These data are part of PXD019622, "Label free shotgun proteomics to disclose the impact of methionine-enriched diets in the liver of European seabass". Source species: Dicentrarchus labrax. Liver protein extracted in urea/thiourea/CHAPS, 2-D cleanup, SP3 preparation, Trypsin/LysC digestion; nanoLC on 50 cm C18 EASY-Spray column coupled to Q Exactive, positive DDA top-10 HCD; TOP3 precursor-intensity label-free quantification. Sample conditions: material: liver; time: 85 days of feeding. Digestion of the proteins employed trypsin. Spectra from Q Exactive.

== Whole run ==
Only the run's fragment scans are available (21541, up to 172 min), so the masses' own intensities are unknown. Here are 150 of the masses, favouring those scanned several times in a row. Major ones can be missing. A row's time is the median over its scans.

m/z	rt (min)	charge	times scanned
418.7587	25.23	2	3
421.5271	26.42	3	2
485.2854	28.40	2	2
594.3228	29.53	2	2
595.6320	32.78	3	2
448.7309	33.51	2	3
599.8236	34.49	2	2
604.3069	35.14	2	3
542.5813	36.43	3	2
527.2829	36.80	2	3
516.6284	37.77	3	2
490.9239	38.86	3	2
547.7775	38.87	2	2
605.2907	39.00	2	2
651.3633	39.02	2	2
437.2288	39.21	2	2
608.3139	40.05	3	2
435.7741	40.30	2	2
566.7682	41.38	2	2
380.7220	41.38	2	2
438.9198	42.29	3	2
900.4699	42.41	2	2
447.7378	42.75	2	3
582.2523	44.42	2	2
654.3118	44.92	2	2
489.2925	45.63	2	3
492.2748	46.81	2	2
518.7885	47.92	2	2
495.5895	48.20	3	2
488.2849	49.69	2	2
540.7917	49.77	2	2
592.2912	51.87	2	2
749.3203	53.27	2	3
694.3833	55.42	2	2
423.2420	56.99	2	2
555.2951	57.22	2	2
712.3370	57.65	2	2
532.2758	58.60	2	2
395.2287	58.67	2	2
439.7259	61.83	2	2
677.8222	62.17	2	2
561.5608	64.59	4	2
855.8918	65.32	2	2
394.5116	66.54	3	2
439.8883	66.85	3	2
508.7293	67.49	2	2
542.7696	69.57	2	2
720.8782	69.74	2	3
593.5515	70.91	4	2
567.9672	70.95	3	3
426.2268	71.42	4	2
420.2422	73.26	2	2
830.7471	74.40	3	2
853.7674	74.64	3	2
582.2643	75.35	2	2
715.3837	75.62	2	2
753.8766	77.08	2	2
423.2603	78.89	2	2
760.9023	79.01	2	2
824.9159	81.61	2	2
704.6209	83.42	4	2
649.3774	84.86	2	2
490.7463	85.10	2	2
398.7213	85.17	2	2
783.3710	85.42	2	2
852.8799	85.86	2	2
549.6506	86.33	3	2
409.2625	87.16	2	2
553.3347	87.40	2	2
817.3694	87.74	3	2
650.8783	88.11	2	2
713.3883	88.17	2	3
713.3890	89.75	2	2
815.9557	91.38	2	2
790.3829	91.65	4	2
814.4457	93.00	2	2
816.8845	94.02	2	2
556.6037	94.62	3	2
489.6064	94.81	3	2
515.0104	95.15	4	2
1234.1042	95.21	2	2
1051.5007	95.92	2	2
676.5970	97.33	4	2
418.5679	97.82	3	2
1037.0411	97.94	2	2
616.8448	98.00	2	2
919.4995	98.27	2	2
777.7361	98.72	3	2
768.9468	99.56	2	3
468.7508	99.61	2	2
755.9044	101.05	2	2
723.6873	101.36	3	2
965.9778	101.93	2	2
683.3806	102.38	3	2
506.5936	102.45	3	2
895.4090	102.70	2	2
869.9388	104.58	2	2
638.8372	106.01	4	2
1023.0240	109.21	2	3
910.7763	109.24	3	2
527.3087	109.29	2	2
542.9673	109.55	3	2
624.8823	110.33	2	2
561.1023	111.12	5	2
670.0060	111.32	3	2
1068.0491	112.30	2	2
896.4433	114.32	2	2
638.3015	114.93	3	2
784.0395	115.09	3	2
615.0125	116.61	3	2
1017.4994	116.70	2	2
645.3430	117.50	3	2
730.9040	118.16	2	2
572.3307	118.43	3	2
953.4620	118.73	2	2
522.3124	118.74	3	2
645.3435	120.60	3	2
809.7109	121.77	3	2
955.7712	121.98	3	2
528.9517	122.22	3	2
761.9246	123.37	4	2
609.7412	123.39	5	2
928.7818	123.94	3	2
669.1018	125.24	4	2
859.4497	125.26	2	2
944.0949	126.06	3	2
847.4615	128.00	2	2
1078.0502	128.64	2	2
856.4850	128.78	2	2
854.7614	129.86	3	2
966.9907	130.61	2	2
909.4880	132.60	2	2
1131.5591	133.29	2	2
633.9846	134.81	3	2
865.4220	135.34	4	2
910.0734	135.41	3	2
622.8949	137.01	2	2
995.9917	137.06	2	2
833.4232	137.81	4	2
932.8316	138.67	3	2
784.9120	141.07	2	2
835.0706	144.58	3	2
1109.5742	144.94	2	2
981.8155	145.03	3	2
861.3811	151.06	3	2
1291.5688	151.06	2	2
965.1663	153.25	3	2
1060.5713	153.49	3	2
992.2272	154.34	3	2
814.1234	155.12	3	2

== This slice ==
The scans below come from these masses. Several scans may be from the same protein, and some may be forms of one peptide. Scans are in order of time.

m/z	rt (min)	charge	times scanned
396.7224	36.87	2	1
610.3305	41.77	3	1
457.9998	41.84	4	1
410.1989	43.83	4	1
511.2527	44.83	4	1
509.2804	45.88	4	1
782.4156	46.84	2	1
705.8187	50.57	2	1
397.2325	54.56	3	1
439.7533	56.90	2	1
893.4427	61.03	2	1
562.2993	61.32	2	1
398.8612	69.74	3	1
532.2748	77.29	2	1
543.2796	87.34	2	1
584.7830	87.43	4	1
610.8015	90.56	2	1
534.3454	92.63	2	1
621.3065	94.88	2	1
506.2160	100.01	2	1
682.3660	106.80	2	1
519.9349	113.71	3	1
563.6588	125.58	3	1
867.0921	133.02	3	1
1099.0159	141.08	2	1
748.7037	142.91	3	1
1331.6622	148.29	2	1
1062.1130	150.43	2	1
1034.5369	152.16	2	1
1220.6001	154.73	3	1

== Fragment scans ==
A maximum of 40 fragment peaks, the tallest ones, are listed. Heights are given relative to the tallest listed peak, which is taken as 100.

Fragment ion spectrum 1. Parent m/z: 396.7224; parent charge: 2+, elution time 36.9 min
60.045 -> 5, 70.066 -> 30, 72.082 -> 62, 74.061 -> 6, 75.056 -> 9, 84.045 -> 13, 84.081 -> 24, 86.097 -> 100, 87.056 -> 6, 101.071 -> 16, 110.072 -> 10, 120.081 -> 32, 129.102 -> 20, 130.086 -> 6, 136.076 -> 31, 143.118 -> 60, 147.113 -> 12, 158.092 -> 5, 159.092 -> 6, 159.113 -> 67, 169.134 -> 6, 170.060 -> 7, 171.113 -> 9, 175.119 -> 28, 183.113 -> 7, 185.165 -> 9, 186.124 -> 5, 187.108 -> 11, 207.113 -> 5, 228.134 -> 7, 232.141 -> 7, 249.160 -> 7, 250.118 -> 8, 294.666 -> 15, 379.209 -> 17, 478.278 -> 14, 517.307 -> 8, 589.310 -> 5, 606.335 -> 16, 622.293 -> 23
Peak annotations: 72.082 is imm. V, 84.081 is imm. K-NH3, 120.081 is imm. F, 158.092 is y1-NH3, 175.119 is y1, 183.113 is b2-NH3, 232.141 is y2, 379.209 is y3, 478.278 is y4
Proposed peptide: KADVFGR (90%); or QVSVGFR (5%)
From: IMD domain-containing protein (LOC127358265, A0A8P4GFK3)

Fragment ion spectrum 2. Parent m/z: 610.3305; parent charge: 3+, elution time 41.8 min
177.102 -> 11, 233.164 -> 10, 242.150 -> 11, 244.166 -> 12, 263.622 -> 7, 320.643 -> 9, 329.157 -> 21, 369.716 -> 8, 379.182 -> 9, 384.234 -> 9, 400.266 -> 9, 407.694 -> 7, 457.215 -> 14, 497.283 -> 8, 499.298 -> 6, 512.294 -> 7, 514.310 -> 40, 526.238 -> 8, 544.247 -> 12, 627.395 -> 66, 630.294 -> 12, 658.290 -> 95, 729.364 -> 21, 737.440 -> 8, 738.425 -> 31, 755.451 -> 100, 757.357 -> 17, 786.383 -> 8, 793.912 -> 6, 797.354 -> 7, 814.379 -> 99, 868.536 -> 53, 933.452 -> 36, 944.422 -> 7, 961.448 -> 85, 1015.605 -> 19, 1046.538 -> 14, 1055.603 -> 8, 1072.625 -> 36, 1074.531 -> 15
Peak annotations: 242.150 is int. IQ, 244.166 is y2, 263.622 is b5-H2O^2, 320.643 is b6-H2O^2, 329.157 is b3, 369.716 is y6-NH3^2, 379.182 is b7^2, 384.234 is int. LNR, 400.266 is y3, 407.694 is b8^2, 457.215 is b4, 497.283 is y4-NH3, 512.294 is int. QLNR, 514.310 is y4, 526.238 is b5-H2O, 544.247 is b5, 627.395 is y5, 630.294 is a6, 658.290 is b6, 729.364 is a7, 738.425 is y6-NH3, 755.451 is y6, 757.357 is b7, 786.383 is a8, 797.354 is b8-NH3, 814.379 is b8, 868.536 is y7, 933.452 is a9, 944.422 is b9-NH3, 961.448 is b9, 1015.605 is y8, 1046.538 is a10, 1055.603 is y9-NH3, 1072.625 is y9, 1074.531 is b10
Proposed peptide: RGDQSNVGFIQLNRPK (99%)
From: Enoyl-CoA hydratase, mitochondrial (echs1, A0A8C4DBT5)

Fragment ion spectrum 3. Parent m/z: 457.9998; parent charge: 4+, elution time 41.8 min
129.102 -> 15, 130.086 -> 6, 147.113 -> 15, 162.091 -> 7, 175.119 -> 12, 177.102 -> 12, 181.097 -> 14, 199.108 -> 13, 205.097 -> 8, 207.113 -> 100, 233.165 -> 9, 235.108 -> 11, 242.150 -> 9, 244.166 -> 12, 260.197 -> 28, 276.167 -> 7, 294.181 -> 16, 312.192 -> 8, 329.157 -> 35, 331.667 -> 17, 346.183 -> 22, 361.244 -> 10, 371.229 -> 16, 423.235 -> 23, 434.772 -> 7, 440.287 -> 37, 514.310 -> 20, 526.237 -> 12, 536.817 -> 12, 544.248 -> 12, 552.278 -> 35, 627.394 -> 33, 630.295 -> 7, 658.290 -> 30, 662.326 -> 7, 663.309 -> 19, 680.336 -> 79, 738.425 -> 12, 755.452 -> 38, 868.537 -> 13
The same neutral mass as scan 2, in a different charge state and at about the same time. Recurring here: that scan's b3, b5, b6, y2, y4, y5, y6 and y7.
Peak annotations: 129.102 is y1-H2O, 130.086 is y1-NH3, 147.113 is y1, 244.166 is y2, 329.157 is b3, 434.772 is y7^2, 514.310 is y4, 526.237 is b5-H2O, 536.817 is y9^2, 544.248 is b5, 627.394 is y5, 630.295 is a6, 658.290 is b6, 738.425 is y6-NH3, 755.452 is y6, 868.537 is y7
Proposed peptide: RGDQSNVGFIQLNRPK (99%)
From: Enoyl-CoA hydratase, mitochondrial (echs1, A0A8C4DBT5)

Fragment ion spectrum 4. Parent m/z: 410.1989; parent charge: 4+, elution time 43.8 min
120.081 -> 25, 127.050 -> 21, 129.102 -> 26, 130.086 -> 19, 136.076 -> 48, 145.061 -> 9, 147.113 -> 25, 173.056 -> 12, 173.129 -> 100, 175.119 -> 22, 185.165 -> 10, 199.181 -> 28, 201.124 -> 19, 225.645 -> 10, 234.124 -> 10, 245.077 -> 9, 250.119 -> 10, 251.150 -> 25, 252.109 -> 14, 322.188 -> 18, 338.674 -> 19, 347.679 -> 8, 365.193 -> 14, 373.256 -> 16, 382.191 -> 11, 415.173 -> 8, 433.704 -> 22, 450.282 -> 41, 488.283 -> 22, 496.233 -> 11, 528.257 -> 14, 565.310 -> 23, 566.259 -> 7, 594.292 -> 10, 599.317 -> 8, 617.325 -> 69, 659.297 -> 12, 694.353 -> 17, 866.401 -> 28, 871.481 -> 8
Peak annotations: 120.081 is imm. F, 129.102 is y1-H2O, 130.086 is y1-NH3, 136.076 is imm. Y, 147.113 is y1, 225.645 is y3^2, 338.674 is y5-H2O^2, 347.679 is y5^2, 365.193 is int. LHN, 382.191 is b3, 415.173 is int. HNY, 433.704 is y7^2, 450.282 is y3, 496.233 is b4, 528.257 is int. LHNY, 565.310 is y4, 659.297 is b5, 694.353 is y5, 866.401 is y7
Proposed peptide: MLHNYIGDEDFRK (99%)
From: Aminopeptidase (npepps, A0A8C4HLJ7)

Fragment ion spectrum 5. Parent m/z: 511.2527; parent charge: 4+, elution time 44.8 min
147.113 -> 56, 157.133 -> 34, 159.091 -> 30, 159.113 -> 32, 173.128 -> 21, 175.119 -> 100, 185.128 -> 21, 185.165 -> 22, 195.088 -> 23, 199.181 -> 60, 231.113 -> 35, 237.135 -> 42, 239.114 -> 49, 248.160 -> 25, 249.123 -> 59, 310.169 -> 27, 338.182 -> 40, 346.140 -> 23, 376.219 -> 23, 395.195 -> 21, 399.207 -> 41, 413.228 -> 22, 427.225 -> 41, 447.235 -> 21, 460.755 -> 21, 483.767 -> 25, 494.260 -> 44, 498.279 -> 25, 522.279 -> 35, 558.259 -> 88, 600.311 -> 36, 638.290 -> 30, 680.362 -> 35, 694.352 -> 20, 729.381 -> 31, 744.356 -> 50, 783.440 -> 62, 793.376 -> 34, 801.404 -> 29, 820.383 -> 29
Peak annotations: -
Proposed peptide: no peptide assigned

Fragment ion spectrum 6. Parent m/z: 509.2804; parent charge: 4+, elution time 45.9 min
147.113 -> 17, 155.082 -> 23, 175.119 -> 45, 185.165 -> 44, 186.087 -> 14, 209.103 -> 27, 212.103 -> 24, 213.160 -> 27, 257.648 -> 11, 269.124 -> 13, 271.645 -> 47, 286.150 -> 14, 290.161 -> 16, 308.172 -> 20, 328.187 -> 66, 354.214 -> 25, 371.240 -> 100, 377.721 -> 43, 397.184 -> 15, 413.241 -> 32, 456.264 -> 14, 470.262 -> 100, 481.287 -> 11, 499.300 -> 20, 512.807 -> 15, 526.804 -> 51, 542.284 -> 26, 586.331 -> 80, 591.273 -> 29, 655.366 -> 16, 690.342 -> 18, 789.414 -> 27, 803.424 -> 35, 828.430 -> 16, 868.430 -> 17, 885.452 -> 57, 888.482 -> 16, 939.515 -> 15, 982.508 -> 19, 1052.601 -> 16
Peak annotations: 155.082 is int. PG, 175.119 is y1, 185.165 is int. LV-CO, 186.087 is int. AN, 209.103 is b2, 212.103 is int. PGG, 213.160 is int. LV, 269.124 is int. PGGG, 271.645 is b5^2, 290.161 is b3-H2O, 308.172 is b3, 328.187 is b6^2, 354.214 is y3-NH3, 371.240 is y3, 377.721 is b7^2, 397.184 is int. PGGGQ, 413.241 is b8^2, 470.262 is b9^2, 481.287 is y4-H2O, 499.300 is y4, 526.804 is b10^2, 542.284 is b5, 586.331 is y5, 655.366 is b6, 828.430 is y8, 868.430 is y9-NH3, 885.452 is y9, 939.515 is b9, 982.508 is y10, 1052.601 is b10
Proposed peptide: HAVPHLVANLPGGGQSQPVR (99%)
From: Catenin (cadherin-associated protein), delta 1 (A0A8C4H626)

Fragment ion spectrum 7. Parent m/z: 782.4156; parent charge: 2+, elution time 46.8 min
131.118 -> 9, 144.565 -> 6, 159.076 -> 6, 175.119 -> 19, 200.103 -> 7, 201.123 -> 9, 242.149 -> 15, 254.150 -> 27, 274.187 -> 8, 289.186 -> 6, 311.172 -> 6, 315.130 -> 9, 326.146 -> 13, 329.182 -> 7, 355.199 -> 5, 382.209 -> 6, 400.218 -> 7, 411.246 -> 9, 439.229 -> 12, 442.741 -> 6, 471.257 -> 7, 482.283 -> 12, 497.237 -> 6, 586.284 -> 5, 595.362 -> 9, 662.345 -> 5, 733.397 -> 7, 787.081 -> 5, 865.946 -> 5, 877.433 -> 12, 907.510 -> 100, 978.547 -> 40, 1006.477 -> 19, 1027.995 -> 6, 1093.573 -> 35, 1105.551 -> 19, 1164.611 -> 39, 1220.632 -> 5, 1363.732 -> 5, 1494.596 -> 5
Peak annotations: 159.076 is b2, 175.119 is y1, 200.103 is int. QA, 201.123 is int. SL, 242.149 is int. LQ, 254.150 is b3-H2O, 274.187 is y2, 311.172 is int. SLQ-H2O, 315.130 is int. QAD, 329.182 is int. SLQ, 382.209 is b4-H2O, 400.218 is b4, 411.246 is y3, 471.257 is b5, 482.283 is y4, 586.284 is b6, 595.362 is y5, 907.510 is y8, 978.547 is y9, 1093.573 is y10, 1164.611 is y11
Proposed peptide: ASLQADAPSQLAHVR (99%)
From: Apolipoprotein A-I (LOC127362115, A0A8P4GDQ8)

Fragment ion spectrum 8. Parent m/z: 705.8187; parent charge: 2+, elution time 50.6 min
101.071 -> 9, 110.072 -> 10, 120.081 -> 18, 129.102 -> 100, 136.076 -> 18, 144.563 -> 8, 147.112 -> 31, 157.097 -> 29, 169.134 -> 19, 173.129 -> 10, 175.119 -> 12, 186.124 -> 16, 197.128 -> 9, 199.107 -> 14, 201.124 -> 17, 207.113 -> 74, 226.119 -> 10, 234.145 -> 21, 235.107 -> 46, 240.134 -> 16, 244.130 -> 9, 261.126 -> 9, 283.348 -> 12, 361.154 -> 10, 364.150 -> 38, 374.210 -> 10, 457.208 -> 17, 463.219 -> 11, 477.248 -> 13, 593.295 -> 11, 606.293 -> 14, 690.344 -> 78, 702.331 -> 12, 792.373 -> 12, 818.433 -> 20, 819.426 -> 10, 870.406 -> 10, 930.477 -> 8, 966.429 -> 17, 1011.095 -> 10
Peak annotations: 101.071 is imm. Q, 129.102 is a2, 147.112 is y1, 157.097 is b2, 226.119 is b3-H2O, 244.130 is b3, 261.126 is y2-NH3, 477.248 is y4, 606.293 is y5, 792.373 is y6, 966.429 is y8
Proposed peptide: GVSSNSSWEQAMK (99%)
From: Pre-mRNA-processing factor 40 homolog A (prpf40a, A0A8C4DKJ6)
Probable co-eluting peptide: SFEVQKPPFDSK [z=2] - 234.145 is y2, 235.107 is b2, 364.150 is b3, 463.219 is b4, 593.295 is y5, 690.344 is y6

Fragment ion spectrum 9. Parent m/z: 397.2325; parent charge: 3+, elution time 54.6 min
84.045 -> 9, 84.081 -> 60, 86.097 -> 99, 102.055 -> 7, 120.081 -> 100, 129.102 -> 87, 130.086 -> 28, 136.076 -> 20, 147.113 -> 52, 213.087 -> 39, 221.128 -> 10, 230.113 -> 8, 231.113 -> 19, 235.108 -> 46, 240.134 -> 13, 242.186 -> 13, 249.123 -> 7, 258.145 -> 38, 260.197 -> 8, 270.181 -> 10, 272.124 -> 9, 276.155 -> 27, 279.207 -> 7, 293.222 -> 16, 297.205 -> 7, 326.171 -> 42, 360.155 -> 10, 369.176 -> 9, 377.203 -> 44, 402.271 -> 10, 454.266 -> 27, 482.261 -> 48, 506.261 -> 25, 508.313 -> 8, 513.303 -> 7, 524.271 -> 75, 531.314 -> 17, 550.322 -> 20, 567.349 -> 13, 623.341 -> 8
Peak annotations: 84.045 is imm. E-H2O, 84.081 is imm. K-NH3, 86.097 is imm. L/I, 102.055 is imm. E, 120.081 is imm. F, 129.102 is y1-H2O, 130.086 is y1-NH3, 147.113 is y1, 213.087 is int. PD, 221.128 is int. FT-CO, 231.113 is int. FT-H2O, 242.186 is b2, 249.123 is int. FT, 258.145 is y2-H2O, 276.155 is y2, 326.171 is int. PDL, 377.203 is y3, 454.266 is b4, 506.261 is y4-H2O, 524.271 is y4, 550.322 is b5-NH3, 567.349 is b5, 623.341 is y5
Proposed peptide: LKPDLVFTEK (99%)
From: T-complex protein 1 subunit gamma (cct3, A0A8P4GF24)

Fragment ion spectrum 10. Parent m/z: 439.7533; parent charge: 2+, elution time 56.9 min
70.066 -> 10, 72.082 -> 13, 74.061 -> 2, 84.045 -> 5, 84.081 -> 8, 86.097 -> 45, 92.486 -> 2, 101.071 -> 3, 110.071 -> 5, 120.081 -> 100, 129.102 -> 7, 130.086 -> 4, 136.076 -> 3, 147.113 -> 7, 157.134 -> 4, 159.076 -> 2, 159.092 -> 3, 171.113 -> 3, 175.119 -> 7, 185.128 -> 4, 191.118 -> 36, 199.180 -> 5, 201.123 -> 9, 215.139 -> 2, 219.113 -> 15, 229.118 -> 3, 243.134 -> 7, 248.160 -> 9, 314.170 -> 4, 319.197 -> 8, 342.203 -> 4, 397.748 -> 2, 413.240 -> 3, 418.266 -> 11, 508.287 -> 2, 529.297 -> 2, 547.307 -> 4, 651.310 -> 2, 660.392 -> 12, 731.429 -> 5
Peak annotations: 72.082 is imm. V, 74.061 is imm. T, 84.045 is imm. E-H2O, 84.081 is imm. K-NH3, 86.097 is imm. L/I, 120.081 is imm. F, 129.102 is y1-H2O, 130.086 is y1-NH3, 147.113 is y1, 157.134 is int. AL-CO, 171.113 is int. VA, 185.128 is int. AL, 191.118 is a2, 201.123 is y4-NH3^2, 215.139 is int. LE-CO, 219.113 is b2, 229.118 is int. EV, 243.134 is int. LE, 248.160 is y2, 314.170 is int. ALE, 319.197 is y3, 342.203 is int. LEV, 413.240 is int. ALEV, 418.266 is y4, 529.297 is y5-H2O, 547.307 is y5, 660.392 is y6, 731.429 is y7
Proposed peptide: FALEVATK (99%)
From: Aminopeptidase (npepps, A0A8C4HLJ7)

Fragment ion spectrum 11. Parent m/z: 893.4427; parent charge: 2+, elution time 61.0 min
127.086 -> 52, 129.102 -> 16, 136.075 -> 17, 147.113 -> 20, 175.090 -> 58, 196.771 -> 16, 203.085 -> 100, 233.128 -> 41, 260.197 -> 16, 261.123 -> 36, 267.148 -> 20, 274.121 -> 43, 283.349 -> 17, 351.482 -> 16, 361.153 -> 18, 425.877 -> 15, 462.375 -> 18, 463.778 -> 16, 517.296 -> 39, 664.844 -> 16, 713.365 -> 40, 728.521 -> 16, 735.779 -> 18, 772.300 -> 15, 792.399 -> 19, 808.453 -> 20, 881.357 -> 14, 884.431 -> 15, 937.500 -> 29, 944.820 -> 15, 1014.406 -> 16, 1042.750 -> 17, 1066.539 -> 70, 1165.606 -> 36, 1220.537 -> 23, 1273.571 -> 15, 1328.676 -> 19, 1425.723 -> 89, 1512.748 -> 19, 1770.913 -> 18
Peak annotations: 129.102 is y1-H2O, 136.075 is imm. Y, 147.113 is y1, 175.090 is a2, 203.085 is b2, 233.128 is int. PY-CO, 260.197 is y2, 261.123 is int. PY, 274.121 is b3, 361.153 is b4, 517.296 is y4, 664.844 is y10^2, 713.365 is y11^2, 792.399 is y13^2, 808.453 is y6, 884.431 is parent-H2O^2, 937.500 is y7, 1066.539 is y8, 1165.606 is y9, 1328.676 is y10, 1425.723 is y11, 1512.748 is y12
Proposed peptide: AMASPYVEEYKEQLK (99%)
From: Apolipoprotein A-I (LOC127362115, A0A8P4GDQ8)

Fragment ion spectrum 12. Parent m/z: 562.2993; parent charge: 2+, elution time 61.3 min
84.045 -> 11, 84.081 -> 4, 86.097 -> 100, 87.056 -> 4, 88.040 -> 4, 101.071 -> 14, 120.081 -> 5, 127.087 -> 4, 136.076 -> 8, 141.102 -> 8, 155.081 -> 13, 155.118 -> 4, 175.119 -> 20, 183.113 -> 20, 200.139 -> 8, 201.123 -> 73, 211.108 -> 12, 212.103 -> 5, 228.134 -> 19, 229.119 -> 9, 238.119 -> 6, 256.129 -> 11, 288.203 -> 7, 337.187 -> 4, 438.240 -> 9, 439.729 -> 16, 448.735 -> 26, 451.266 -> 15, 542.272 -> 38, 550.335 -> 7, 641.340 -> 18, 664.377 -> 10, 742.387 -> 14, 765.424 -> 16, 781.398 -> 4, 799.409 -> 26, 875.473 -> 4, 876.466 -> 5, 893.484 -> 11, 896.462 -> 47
Peak annotations: 86.097 is imm. L/I, 87.056 is imm. N, 120.081 is imm. F, 127.087 is int. PG-CO, 136.076 is imm. Y, 155.081 is int. PG, 175.119 is y1, 183.113 is int. TV-H2O, 200.139 is a2, 201.123 is int. TV, 211.108 is b2-NH3, 212.103 is int. NP, 228.134 is b2, 238.119 is int. PGT-H2O, 256.129 is int. PGT, 439.729 is y8-H2O^2, 448.735 is y8^2, 542.272 is y4, 641.340 is y5, 742.387 is y6, 781.398 is y7-H2O, 799.409 is y7, 896.462 is y8
Proposed peptide: INPGTVGFYR (99%)
From: Aminopeptidase (npepps, A0A8C4HLJ7)

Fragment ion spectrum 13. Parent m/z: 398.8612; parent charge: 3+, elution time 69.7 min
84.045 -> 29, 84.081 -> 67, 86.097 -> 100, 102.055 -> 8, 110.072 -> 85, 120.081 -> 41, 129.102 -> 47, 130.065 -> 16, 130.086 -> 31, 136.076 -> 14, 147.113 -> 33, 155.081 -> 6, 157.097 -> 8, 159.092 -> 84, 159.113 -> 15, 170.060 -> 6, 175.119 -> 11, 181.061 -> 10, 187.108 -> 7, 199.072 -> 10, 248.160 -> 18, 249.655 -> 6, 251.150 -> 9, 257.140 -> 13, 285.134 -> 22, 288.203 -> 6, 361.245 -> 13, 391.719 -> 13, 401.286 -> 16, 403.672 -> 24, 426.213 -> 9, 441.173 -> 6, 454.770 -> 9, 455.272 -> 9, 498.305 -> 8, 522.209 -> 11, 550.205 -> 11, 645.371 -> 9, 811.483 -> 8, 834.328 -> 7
Peak annotations: 84.045 is a1, 84.081 is imm. K-NH3, 86.097 is imm. L/I, 110.072 is imm. H, 120.081 is imm. F, 129.102 is y1-H2O, 130.086 is y1-NH3, 147.113 is y1, 159.092 is imm. W, 199.072 is a2, 248.160 is y2, 249.655 is y4^2, 251.150 is int. HL, 257.140 is int. HF-CO, 285.134 is int. HF, 361.245 is y3, 391.719 is y6^2, 498.305 is y4, 522.209 is a4, 550.205 is b4, 645.371 is y5, 834.328 is b6
Proposed peptide: [Gln->pyro-Glu]-QDWHFHLTK (99%)
From: Beta-2-microglobulin (b2m, G9BBW4)

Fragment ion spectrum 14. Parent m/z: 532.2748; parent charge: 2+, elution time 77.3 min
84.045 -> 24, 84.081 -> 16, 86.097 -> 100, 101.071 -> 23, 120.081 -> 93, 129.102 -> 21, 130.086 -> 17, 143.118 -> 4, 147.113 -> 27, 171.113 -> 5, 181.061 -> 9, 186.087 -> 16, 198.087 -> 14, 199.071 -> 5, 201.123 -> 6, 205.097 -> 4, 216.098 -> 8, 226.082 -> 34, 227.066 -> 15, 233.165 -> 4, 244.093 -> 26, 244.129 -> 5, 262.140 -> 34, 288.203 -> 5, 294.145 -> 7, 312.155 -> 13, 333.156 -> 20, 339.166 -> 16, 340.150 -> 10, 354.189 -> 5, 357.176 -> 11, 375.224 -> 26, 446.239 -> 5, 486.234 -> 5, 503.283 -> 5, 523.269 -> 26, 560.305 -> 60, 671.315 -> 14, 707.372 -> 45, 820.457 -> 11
Peak annotations: 84.045 is imm. Q-NH3, 84.081 is imm. K-NH3, 86.097 is imm. L/I, 101.071 is a1, 120.081 is imm. F, 129.102 is y1-H2O, 130.086 is y1-NH3, 147.113 is y1, 186.087 is int. GQ, 205.097 is int. FG, 216.098 is a2, 226.082 is b2-H2O, 227.066 is b2-NH3, 244.093 is b2, 244.129 is y2-H2O, 262.140 is y2, 333.156 is int. FGQ, 339.166 is b3-H2O, 340.150 is b3-NH3, 354.189 is y6^2, 357.176 is b3, 375.224 is y3, 446.239 is int. IFGQ, 486.234 is b4-H2O, 503.283 is y4, 523.269 is parent-H2O^2, 560.305 is y5, 671.315 is b6-H2O, 707.372 is y6, 820.457 is y7
Proposed peptide: QDIFGQLDK (99%)
From: Hydroxyacyl-coenzyme A dehydrogenase, mitochondrial (hadh, A0A8C4ENF5)

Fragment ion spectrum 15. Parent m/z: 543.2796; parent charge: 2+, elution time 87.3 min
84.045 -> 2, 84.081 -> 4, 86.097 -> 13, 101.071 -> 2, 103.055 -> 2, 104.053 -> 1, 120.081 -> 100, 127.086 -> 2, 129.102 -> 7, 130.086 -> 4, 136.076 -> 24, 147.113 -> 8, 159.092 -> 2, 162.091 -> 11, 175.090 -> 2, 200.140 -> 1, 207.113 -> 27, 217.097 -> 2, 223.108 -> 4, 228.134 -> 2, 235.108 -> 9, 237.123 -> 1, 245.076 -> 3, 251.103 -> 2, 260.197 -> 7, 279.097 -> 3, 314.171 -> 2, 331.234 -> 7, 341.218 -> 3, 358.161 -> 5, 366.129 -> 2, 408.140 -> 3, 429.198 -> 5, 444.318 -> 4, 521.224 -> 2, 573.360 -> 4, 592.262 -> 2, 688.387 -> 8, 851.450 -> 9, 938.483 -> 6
Peak annotations: 84.045 is imm. E-H2O, 84.081 is imm. K-NH3, 86.097 is imm. L/I, 120.081 is imm. F, 129.102 is y1-H2O, 130.086 is y1-NH3, 136.076 is imm. Y, 147.113 is y1, 207.113 is a2, 217.097 is b2-H2O, 223.108 is int. SY-CO, 235.108 is b2, 245.076 is int. DE, 251.103 is int. SY, 260.197 is y2, 279.097 is int. YD, 314.171 is int. ELA, 331.234 is y3, 358.161 is int. DEL, 366.129 is int. SYD, 408.140 is int. YDE, 429.198 is int. DELA, 444.318 is y4, 521.224 is int. YDEL, 573.360 is y5, 688.387 is y6, 851.450 is y7, 938.483 is y8
Proposed peptide: FSYDELALK (99%)
From: Lipase (lipf, A0A8P4GRT7)

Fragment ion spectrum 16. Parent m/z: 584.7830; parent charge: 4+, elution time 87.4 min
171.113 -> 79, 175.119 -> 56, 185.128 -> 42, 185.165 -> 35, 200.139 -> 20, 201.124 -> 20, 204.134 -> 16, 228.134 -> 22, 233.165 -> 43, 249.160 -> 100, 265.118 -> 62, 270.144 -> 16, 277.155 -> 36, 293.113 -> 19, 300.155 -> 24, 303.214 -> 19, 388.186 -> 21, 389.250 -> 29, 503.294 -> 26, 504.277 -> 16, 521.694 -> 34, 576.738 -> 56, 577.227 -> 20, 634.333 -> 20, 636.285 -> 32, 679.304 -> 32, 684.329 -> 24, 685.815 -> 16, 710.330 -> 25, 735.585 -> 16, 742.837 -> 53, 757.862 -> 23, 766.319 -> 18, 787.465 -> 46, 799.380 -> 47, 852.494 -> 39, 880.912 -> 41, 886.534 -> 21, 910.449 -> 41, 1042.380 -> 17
Peak annotations: 171.113 is b2, 175.119 is y1, 300.155 is b3, 389.250 is y3, 504.277 is y4, 636.285 is y10^2, 685.815 is y11^2, 742.837 is y12^2, 799.380 is y13^2, 880.912 is y14^2
Proposed peptide: GLEYLYLNVHDEDRDDLTR (99%)
From: Dynein light intermediate chain (A0A8P4KMQ0)

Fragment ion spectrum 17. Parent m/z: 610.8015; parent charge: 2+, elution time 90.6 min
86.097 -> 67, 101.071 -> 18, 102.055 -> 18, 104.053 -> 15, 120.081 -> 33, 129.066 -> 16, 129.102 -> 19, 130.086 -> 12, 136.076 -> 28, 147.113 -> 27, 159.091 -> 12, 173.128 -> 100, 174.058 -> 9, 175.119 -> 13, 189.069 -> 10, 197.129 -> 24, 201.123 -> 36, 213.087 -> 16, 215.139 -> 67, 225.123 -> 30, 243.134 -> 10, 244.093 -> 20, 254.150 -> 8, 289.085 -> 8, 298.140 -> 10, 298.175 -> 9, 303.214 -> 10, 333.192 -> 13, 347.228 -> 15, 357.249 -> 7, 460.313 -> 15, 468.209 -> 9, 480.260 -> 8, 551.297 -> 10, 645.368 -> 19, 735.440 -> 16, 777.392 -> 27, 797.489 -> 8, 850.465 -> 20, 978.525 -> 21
Peak annotations: 86.097 is imm. L/I, 102.055 is imm. E, 120.081 is imm. F, 129.102 is y1-H2O, 130.086 is y1-NH3, 147.113 is y1, 159.091 is imm. W, 173.128 is a2, 201.123 is b2, 244.093 is int. EN, 298.140 is int. PEA, 333.192 is y2, 480.260 is y3, 551.297 is y4, 777.392 is y6
Proposed peptide: SLENPEAFWK (99%)
From: Acetyl-coenzyme A synthetase, cytoplasmic (acss2l, A0A8C4IUQ1)
Probable co-eluting peptide: ELGADFQLTVK [z=2] - 243.134 is b2, 347.228 is y3, 460.313 is y4, 735.440 is y6, 850.465 is y7, 978.525 is y9

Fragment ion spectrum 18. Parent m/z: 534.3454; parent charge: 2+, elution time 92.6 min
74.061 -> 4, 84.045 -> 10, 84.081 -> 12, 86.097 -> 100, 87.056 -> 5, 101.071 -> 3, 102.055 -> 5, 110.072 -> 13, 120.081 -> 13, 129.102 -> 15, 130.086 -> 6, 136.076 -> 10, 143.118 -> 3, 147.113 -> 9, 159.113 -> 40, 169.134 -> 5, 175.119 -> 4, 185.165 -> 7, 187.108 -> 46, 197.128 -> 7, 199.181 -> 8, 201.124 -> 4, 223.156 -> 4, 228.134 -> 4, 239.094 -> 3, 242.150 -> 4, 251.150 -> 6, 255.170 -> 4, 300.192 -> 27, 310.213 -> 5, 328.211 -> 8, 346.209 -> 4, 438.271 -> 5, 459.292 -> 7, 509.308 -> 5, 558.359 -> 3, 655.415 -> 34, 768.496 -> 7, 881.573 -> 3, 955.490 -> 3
Peak annotations: 84.045 is imm. Q-NH3, 84.081 is imm. K-NH3, 86.097 is imm. L/I, 101.071 is imm. Q, 129.102 is y1-H2O, 130.086 is y1-NH3, 147.113 is y1, 159.113 is a2, 169.134 is int. PV-CO, 187.108 is b2, 197.128 is int. PV, 201.124 is y2-NH3, 242.150 is int. LQ, 300.192 is b3, 310.213 is int. LPV, 328.211 is y6^2, 346.209 is y3, 438.271 is int. PVLQ, 459.292 is y4, 509.308 is int. PVLQA, 558.359 is y5, 655.415 is y6, 768.496 is y7
Proposed peptide: SVLLPVLQAK (99%)
From: PDS5 cohesin associated factor B (pds5b, A0A8C4FCS7)

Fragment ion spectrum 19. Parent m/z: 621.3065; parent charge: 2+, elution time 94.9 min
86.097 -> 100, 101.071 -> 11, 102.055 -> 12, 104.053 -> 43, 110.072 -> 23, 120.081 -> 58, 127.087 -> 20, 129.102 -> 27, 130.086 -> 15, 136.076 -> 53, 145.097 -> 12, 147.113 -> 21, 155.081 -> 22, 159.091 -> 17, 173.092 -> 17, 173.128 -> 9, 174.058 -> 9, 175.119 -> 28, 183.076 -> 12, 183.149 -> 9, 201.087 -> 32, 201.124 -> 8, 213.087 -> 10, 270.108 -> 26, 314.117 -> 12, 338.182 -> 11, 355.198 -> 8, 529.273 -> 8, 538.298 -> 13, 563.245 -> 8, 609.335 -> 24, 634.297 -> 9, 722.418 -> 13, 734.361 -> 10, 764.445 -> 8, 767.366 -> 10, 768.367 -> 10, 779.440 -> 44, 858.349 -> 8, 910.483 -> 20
Peak annotations: 86.097 is imm. L/I, 102.055 is a1, 104.053 is imm. M, 136.076 is imm. Y, 173.092 is a2, 173.128 is int. SI-CO, 175.119 is y1, 183.076 is b2-H2O, 201.087 is b2, 201.124 is int. SI, 314.117 is b3-H2O, 338.182 is y2, 538.298 is y4, 609.335 is y5, 722.418 is y6, 779.440 is y7, 910.483 is y8
Proposed peptide: EAMMGLASIYR (99%)
From: PDS5 cohesin associated factor B (pds5b, A0A8C4FCS7)

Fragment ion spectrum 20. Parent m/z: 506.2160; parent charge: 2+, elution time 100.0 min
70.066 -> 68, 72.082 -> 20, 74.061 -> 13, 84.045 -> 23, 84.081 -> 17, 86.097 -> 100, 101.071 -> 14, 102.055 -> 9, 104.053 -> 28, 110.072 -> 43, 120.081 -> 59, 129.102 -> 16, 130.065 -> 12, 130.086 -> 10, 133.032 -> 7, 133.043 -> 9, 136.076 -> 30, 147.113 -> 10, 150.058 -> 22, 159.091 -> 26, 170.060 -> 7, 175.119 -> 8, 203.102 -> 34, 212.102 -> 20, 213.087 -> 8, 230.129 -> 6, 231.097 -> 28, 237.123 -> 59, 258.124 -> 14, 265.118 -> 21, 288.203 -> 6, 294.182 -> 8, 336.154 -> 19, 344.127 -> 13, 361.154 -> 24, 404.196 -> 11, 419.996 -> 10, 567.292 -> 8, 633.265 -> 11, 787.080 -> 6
Peak annotations: 70.066 is imm. P, 74.061 is a1, 84.045 is imm. E-H2O, 102.055 is imm. E, 104.053 is imm. M, 136.076 is imm. Y, 150.058 is y1, 159.091 is imm. W, 237.123 is a2, 265.118 is b2, 336.154 is b3, 344.127 is y3-NH3, 361.154 is y3, 633.265 is b5-H2O
Proposed peptide: TYAWEPNM (98%)
From: Beta-2-microglobulin (b2m, G9BBW4)

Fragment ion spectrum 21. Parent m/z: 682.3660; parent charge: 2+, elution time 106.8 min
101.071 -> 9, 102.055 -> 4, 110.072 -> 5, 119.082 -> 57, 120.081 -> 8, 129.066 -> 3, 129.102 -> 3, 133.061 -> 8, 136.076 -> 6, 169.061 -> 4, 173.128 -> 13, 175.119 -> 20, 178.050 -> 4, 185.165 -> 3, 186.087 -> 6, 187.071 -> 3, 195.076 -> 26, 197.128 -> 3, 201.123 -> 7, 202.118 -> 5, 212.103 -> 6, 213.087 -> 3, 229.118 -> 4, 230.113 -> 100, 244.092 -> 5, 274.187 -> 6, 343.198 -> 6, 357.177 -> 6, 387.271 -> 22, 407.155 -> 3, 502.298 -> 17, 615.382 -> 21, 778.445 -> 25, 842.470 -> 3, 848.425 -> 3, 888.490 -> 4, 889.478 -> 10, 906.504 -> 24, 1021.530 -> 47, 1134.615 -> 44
Peak annotations: 101.071 is imm. Q, 136.076 is imm. Y, 175.119 is y1, 201.123 is int. ID-CO, 202.118 is a2, 212.103 is b2-H2O, 213.087 is b2-NH3, 229.118 is int. ID, 230.113 is b2, 244.092 is int. DQ, 274.187 is y2, 343.198 is b3, 357.177 is int. QID, 387.271 is y3, 407.155 is int. DQY, 502.298 is y4, 615.382 is y5, 778.445 is y6, 888.490 is y7-H2O, 889.478 is y7-NH3, 906.504 is y7, 1021.530 is y8, 1134.615 is y9
Proposed peptide: TQIDQYIDLVR (99%)
From: Reticulon (rtn3, A0A8P4G0V0)

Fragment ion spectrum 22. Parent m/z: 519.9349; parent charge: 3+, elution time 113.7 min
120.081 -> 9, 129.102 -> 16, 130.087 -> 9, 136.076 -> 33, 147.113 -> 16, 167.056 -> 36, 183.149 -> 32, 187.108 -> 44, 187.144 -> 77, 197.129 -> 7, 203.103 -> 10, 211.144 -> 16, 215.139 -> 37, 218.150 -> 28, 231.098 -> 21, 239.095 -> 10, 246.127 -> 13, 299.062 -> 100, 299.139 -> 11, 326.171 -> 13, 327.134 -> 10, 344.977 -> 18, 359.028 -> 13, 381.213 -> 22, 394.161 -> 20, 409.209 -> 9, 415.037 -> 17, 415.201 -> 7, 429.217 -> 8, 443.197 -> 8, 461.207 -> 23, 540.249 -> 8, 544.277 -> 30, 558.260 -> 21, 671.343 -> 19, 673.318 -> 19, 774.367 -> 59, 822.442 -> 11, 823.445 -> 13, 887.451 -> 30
Peak annotations: 129.102 is y1-H2O, 130.087 is y1-NH3, 136.076 is imm. Y, 147.113 is y1, 183.149 is int. PI-CO, 187.144 is a2, 197.129 is b2-H2O, 203.103 is int. TE-CO, 211.144 is int. PI, 215.139 is b2, 218.150 is y2, 231.098 is int. TE, 299.139 is int. YY-CO, 326.171 is int. DPI, 327.134 is int. YY, 381.213 is y3, 394.161 is int. TEY, 443.197 is b4-H2O, 461.207 is b4, 540.249 is b5-H2O, 544.277 is y4, 558.260 is b5, 671.343 is b6, 673.318 is y5, 774.367 is y6, 887.451 is y7
Proposed peptide: TLMDPIITEYYAK (99%)
From: Apolipoprotein A-I (LOC127362115, A0A8P4GDQ8)

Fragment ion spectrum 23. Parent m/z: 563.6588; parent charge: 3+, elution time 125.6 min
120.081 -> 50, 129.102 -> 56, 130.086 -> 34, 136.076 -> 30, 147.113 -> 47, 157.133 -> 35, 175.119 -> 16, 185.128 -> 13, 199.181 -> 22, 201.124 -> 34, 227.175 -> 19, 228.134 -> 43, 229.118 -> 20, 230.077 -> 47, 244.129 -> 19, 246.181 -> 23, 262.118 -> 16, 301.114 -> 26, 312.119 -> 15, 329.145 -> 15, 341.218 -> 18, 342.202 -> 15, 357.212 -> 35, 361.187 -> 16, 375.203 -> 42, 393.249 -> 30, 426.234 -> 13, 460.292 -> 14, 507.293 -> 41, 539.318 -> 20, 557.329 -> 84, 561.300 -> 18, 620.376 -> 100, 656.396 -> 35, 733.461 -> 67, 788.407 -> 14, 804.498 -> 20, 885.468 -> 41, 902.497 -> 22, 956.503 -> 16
Peak annotations: 120.081 is imm. F, 129.102 is y1-H2O, 130.086 is y1-NH3, 147.113 is y1, 157.133 is int. AL-CO, 185.128 is int. AL, 199.181 is int. LL-CO, 201.124 is int. LS, 227.175 is int. LL, 228.134 is int. LN, 229.118 is int. DL, 230.077 is int. ND, 244.129 is b2, 246.181 is y2, 262.118 is int. NF, 301.114 is int. NDA, 329.145 is int. VND, 341.218 is int. LLN, 357.212 is b3, 361.187 is int. NFV, 375.203 is int. LNF, 393.249 is y3, 426.234 is b4-H2O, 507.293 is y4, 539.318 is b5-H2O, 557.329 is b5, 620.376 is y5, 656.396 is b6, 733.461 is y6, 804.498 is y7, 885.468 is b8, 902.497 is y8-NH3, 956.503 is b9
Proposed peptide: KDLSLVNDALLNFVK (99%)
From: PDS5 cohesin associated factor B (pds5b, A0A8C4FCS7)

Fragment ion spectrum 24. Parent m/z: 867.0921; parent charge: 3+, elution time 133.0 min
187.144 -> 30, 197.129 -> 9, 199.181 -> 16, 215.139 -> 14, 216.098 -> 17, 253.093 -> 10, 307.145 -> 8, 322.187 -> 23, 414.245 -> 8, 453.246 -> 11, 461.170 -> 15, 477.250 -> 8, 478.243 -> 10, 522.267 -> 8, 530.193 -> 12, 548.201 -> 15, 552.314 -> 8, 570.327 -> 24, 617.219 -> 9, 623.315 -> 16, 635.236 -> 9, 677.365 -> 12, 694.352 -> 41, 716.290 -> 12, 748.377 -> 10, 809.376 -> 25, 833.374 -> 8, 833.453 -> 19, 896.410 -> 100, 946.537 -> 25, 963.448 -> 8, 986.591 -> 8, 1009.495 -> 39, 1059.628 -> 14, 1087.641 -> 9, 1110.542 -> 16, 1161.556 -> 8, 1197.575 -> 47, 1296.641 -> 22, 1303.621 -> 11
Peak annotations: 187.144 is a2, 197.129 is b2-H2O, 215.139 is b2, 322.187 is y2, 453.246 is b5-H2O, 461.170 is int. PM[Oxidation]TD, 522.267 is y4, 548.201 is int. PM[Oxidation]TDS, 552.314 is b6-H2O, 570.327 is b6, 623.315 is y5, 694.352 is y6, 809.376 is y7, 896.410 is y8, 963.448 is y18-NH3^2, 1009.495 is y9, 1110.542 is y10, 1197.575 is y11, 1296.641 is y12, 1303.621 is b13
Proposed peptide: TLQGAVSPM[Oxidation]TDSVVSTISDATAEFR (99%)
From: Apolipoprotein A-I (LOC127362115, A0A8P4GDQ8)

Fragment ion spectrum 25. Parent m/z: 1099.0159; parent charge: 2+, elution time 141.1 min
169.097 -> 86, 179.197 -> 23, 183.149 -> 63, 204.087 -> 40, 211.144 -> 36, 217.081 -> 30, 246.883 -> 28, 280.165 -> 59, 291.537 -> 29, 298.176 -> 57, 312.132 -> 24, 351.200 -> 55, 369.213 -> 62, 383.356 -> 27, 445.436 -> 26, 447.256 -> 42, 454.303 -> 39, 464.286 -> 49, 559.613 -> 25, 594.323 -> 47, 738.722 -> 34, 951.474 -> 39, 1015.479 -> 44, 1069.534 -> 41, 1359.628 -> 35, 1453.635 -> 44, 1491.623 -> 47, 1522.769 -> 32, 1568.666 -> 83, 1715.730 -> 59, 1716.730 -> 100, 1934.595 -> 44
Peak annotations: 169.097 is b2, 280.165 is int. PLS-H2O, 298.176 is int. PLS, 351.200 is b4-H2O, 369.213 is b4, 447.256 is y5, 464.286 is b5-H2O, 594.323 is y6, 951.474 is y9, 1453.635 is y13, 1568.666 is y14, 1715.730 is y15, 1716.730 is y15 M+1
Proposed peptide: APLSLFDDEEEEDLFASAAK (90%)
From: FAM21/CAPZIP domain-containing protein (washc2c, A0A8C4FGQ8)

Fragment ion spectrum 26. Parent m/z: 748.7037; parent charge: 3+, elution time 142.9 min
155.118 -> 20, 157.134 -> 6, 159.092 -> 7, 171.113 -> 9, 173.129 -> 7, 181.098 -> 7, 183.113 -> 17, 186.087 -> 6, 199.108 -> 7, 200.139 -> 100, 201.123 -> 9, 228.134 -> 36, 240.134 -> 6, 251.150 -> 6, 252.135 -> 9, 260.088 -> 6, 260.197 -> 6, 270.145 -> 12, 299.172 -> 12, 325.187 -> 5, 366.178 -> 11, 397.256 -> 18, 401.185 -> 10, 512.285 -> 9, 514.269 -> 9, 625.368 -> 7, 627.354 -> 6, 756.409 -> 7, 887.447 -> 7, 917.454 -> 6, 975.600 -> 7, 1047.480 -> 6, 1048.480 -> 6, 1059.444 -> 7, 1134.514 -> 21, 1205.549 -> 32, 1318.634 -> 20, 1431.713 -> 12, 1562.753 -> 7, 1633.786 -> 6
Peak annotations: 171.113 is int. PT-CO, 181.098 is int. PT-H2O, 186.087 is int. AN, 199.108 is int. PT, 200.139 is a2, 228.134 is b2, 251.150 is int. HL, 252.135 is int. PTA-H2O, 260.197 is y2, 270.145 is int. PTA, 299.172 is b3, 366.178 is int. LDH, 397.256 is y3, 401.185 is int. PTAM, 512.285 is y4, 514.269 is int. PTAML, 625.368 is y5, 627.354 is int. PTAMLL, 756.409 is y6, 887.447 is y7, 1047.480 is y8, 1048.480 is y8 M+1, 1134.514 is y9, 1205.549 is y10, 1318.634 is y11, 1431.713 is y12, 1562.753 is y13, 1633.786 is y14
Proposed peptide: NIANPTAMLLASC[Carbamidomethyl]MMLDHLK (99%)
From: Isocitrate dehydrogenase [NAD] subunit, mitochondrial (idh3g, A0A8P4JWD1)

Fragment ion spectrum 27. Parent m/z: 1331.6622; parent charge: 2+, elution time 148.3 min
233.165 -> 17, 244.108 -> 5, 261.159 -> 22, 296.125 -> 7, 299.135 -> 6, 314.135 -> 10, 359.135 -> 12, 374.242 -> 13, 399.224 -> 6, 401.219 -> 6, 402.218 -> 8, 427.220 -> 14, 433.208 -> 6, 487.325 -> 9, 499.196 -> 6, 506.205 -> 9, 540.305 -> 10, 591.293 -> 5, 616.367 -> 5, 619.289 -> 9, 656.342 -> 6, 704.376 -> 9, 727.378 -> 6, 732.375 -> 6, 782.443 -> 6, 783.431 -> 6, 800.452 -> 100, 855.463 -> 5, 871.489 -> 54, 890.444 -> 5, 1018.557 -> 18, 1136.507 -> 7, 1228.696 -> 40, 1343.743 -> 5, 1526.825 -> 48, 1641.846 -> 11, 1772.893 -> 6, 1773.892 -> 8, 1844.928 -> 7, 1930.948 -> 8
Peak annotations: 233.165 is a2, 244.108 is int. GW, 261.159 is b2, 296.125 is int. PSE-H2O, 299.135 is int. PSN, 314.135 is int. PSE, 359.135 is int. DGW, 374.242 is b3, 399.224 is int. IIDG, 427.220 is int. PSEL, 487.325 is y4, 540.305 is int. PSELL, 616.367 is y5, 656.342 is int. PSNPLF, 704.376 is a6, 732.375 is b6, 782.443 is y7-H2O, 783.431 is y7-NH3, 800.452 is y7, 871.489 is y8, 890.444 is b8, 1018.557 is y9, 1136.507 is b10, 1228.696 is y11, 1526.825 is y14, 1641.846 is y15, 1772.893 is y16, 1773.892 is y16 M+1, 1930.948 is y18
Proposed peptide: FIIDGWSAMDPSNPLFAPSELLNK (99%)
From: Hydroxyacyl-coenzyme A dehydrogenase, mitochondrial (hadh, A0A8C4ENF5)

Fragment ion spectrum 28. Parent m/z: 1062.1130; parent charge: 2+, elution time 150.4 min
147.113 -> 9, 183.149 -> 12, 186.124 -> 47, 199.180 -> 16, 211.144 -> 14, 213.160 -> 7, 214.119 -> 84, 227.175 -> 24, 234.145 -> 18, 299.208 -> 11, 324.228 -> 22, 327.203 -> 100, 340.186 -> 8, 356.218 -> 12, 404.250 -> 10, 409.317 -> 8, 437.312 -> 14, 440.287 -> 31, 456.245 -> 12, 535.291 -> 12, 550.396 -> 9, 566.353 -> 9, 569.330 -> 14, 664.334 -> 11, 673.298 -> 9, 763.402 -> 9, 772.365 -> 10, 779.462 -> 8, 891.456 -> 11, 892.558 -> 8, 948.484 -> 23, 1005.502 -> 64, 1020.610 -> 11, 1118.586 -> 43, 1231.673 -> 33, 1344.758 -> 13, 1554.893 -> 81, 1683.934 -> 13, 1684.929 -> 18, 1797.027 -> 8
Peak annotations: 147.113 is y1, 183.149 is int. PL-CO, 186.124 is a2, 199.180 is int. LL-CO, 211.144 is int. PL, 213.160 is int. VL, 214.119 is b2, 227.175 is int. LL, 234.145 is y2, 299.208 is a3, 324.228 is int. PLL, 327.203 is b3, 340.186 is int. LEP, 356.218 is int. LLE, 404.250 is y4, 437.312 is int. PLLL, 440.287 is b4, 535.291 is y5, 550.396 is int. PLLLL, 569.330 is b5, 664.334 is y6, 763.402 is y7, 779.462 is b7, 891.456 is y9, 892.558 is b8, 948.484 is y10, 1005.502 is y11, 1118.586 is y12, 1231.673 is y13, 1344.758 is y14, 1554.893 is y16, 1683.934 is y17, 1684.929 is y17 M+1, 1797.027 is y18
Proposed peptide: NVLLEPLLLLGGGAVEMAVSK (99%)
From: T-complex protein 1 subunit gamma (cct3, A0A8P4GF24)

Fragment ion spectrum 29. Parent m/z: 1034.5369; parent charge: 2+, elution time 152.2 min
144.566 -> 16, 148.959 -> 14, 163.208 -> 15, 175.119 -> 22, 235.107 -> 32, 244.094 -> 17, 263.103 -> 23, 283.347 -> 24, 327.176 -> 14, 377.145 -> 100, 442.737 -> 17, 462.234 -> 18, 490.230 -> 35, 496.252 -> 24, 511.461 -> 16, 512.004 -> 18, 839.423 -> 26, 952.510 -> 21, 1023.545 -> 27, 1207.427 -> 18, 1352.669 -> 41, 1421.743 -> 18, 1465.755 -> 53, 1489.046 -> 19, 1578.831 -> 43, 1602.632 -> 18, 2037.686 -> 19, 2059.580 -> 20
Peak annotations: 175.119 is y1, 235.107 is a2, 263.103 is b2, 377.145 is b3, 462.234 is a4, 490.230 is b4, 496.252 is y4, 839.423 is y7, 952.510 is y8, 1023.545 is y9, 1352.669 is y12, 1465.755 is y13, 1578.831 is y14
Proposed peptide: DFNIILDDVAITELSFSR (99%)
From: Prohibitin (A0A8C4DYI6)

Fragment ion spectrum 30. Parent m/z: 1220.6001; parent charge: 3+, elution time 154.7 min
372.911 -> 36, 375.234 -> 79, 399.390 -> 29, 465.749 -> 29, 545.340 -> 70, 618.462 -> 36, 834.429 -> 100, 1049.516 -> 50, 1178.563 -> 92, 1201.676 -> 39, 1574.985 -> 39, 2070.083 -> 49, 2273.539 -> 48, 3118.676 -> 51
Peak annotations: 375.234 is y3, 545.340 is y5, 834.429 is y8, 1049.516 is y10, 1178.563 is y11
Proposed peptide: FATTPIMSTYLVAFVIGEYDYVESQSSDGITVR (60%)
From: Aminopeptidase (npepps, A0A8C4HLJ7), if the peptide is right

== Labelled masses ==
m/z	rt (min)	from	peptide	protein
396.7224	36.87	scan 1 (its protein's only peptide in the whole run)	KADVFGR	IMD domain-containing protein (A0A8P4GFK3) (rests on one peptide)
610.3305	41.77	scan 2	RGDQSNVGFIQLNRPK	echs1
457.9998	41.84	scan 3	RGDQSNVGFIQLNRPK	echs1
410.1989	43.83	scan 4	MLHNYIGDEDFRK	npepps
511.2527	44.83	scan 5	unknown	-
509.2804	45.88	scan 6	HAVPHLVANLPGGGQSQPVR	Catenin (cadherin-associated protein), delta 1 (A0A8C4H626)
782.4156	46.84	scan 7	ASLQADAPSQLAHVR	Apolipoprotein A-I (A0A8P4GDQ8)
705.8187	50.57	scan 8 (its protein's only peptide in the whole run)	GVSSNSSWEQAMK	prpf40a (rests on one peptide)
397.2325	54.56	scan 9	LKPDLVFTEK	cct3
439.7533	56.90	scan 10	FALEVATK	npepps
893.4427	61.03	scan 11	AMASPYVEEYKEQLK	Apolipoprotein A-I (A0A8P4GDQ8)
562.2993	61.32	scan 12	INPGTVGFYR	npepps
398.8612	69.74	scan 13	[Gln->pyro-Glu]-QDWHFHLTK	b2m
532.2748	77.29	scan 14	QDIFGQLDK	hadh
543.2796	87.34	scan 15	FSYDELALK	lipf
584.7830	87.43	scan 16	GLEYLYLNVHDEDRDDLTR	Dynein light intermediate chain (A0A8P4KMQ0)
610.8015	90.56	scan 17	SLENPEAFWK	acss2l
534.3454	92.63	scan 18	SVLLPVLQAK	pds5b
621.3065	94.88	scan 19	EAMMGLASIYR	pds5b
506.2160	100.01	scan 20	TYAWEPNM	b2m
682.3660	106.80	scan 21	TQIDQYIDLVR	rtn3
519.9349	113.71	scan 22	TLMDPIITEYYAK	Apolipoprotein A-I (A0A8P4GDQ8)
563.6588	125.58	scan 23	KDLSLVNDALLNFVK	pds5b
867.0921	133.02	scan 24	TLQGAVSPM[Oxidation]TDSVVSTISDATAEFR	Apolipoprotein A-I (A0A8P4GDQ8)
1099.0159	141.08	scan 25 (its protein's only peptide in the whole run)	APLSLFDDEEEEDLFASAAK	washc2c (rests on one peptide)
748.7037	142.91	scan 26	NIANPTAMLLASC[Carbamidomethyl]MMLDHLK	idh3g
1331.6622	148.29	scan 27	FIIDGWSAMDPSNPLFAPSELLNK	hadh
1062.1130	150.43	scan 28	NVLLEPLLLLGGGAVEMAVSK	cct3
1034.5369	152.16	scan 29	DFNIILDDVAITELSFSR	Prohibitin (A0A8C4DYI6)
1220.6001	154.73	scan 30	FATTPIMSTYLVAFVIGEYDYVESQSSDGITVR (uncertain)	npepps, if the peptide is right

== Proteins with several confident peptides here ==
- Scans 4, 10 and 12: 3 peptides of Aminopeptidase (npepps, A0A8C4HLJ7). These scans cover residues 282-289, 449-461 and 583-592 of its 919 residues. Scan 30 may belong here too.
- Scans 7, 11, 22 and 24: 4 peptides of Apolipoprotein A-I (LOC127362115, A0A8P4GDQ8). These scans cover residues 19-33, 79-103, 137-149 and 203-217 of its 263 residues.
- Scans 9 and 28: 2 peptides of T-complex protein 1 subunit gamma (cct3, A0A8P4GF24). These scans cover residues 284-293 and 399-419 of its 540 residues.
- Scans 13 and 20: 2 peptides of Beta-2-microglobulin (b2m, G9BBW4). These scans cover residues 77-85 and 109-116 of its 116 residues.
- Scans 14 and 27: 2 peptides of Hydroxyacyl-coenzyme A dehydrogenase, mitochondrial (hadh, A0A8C4ENF5). These scans cover residues 123-131 and 267-290 of its 314 residues.
- Scans 18, 19 and 23: 3 peptides of PDS5 cohesin associated factor B (pds5b, A0A8C4FCS7). These scans cover residues 380-394, 407-417 and 708-717 of its 1404 residues.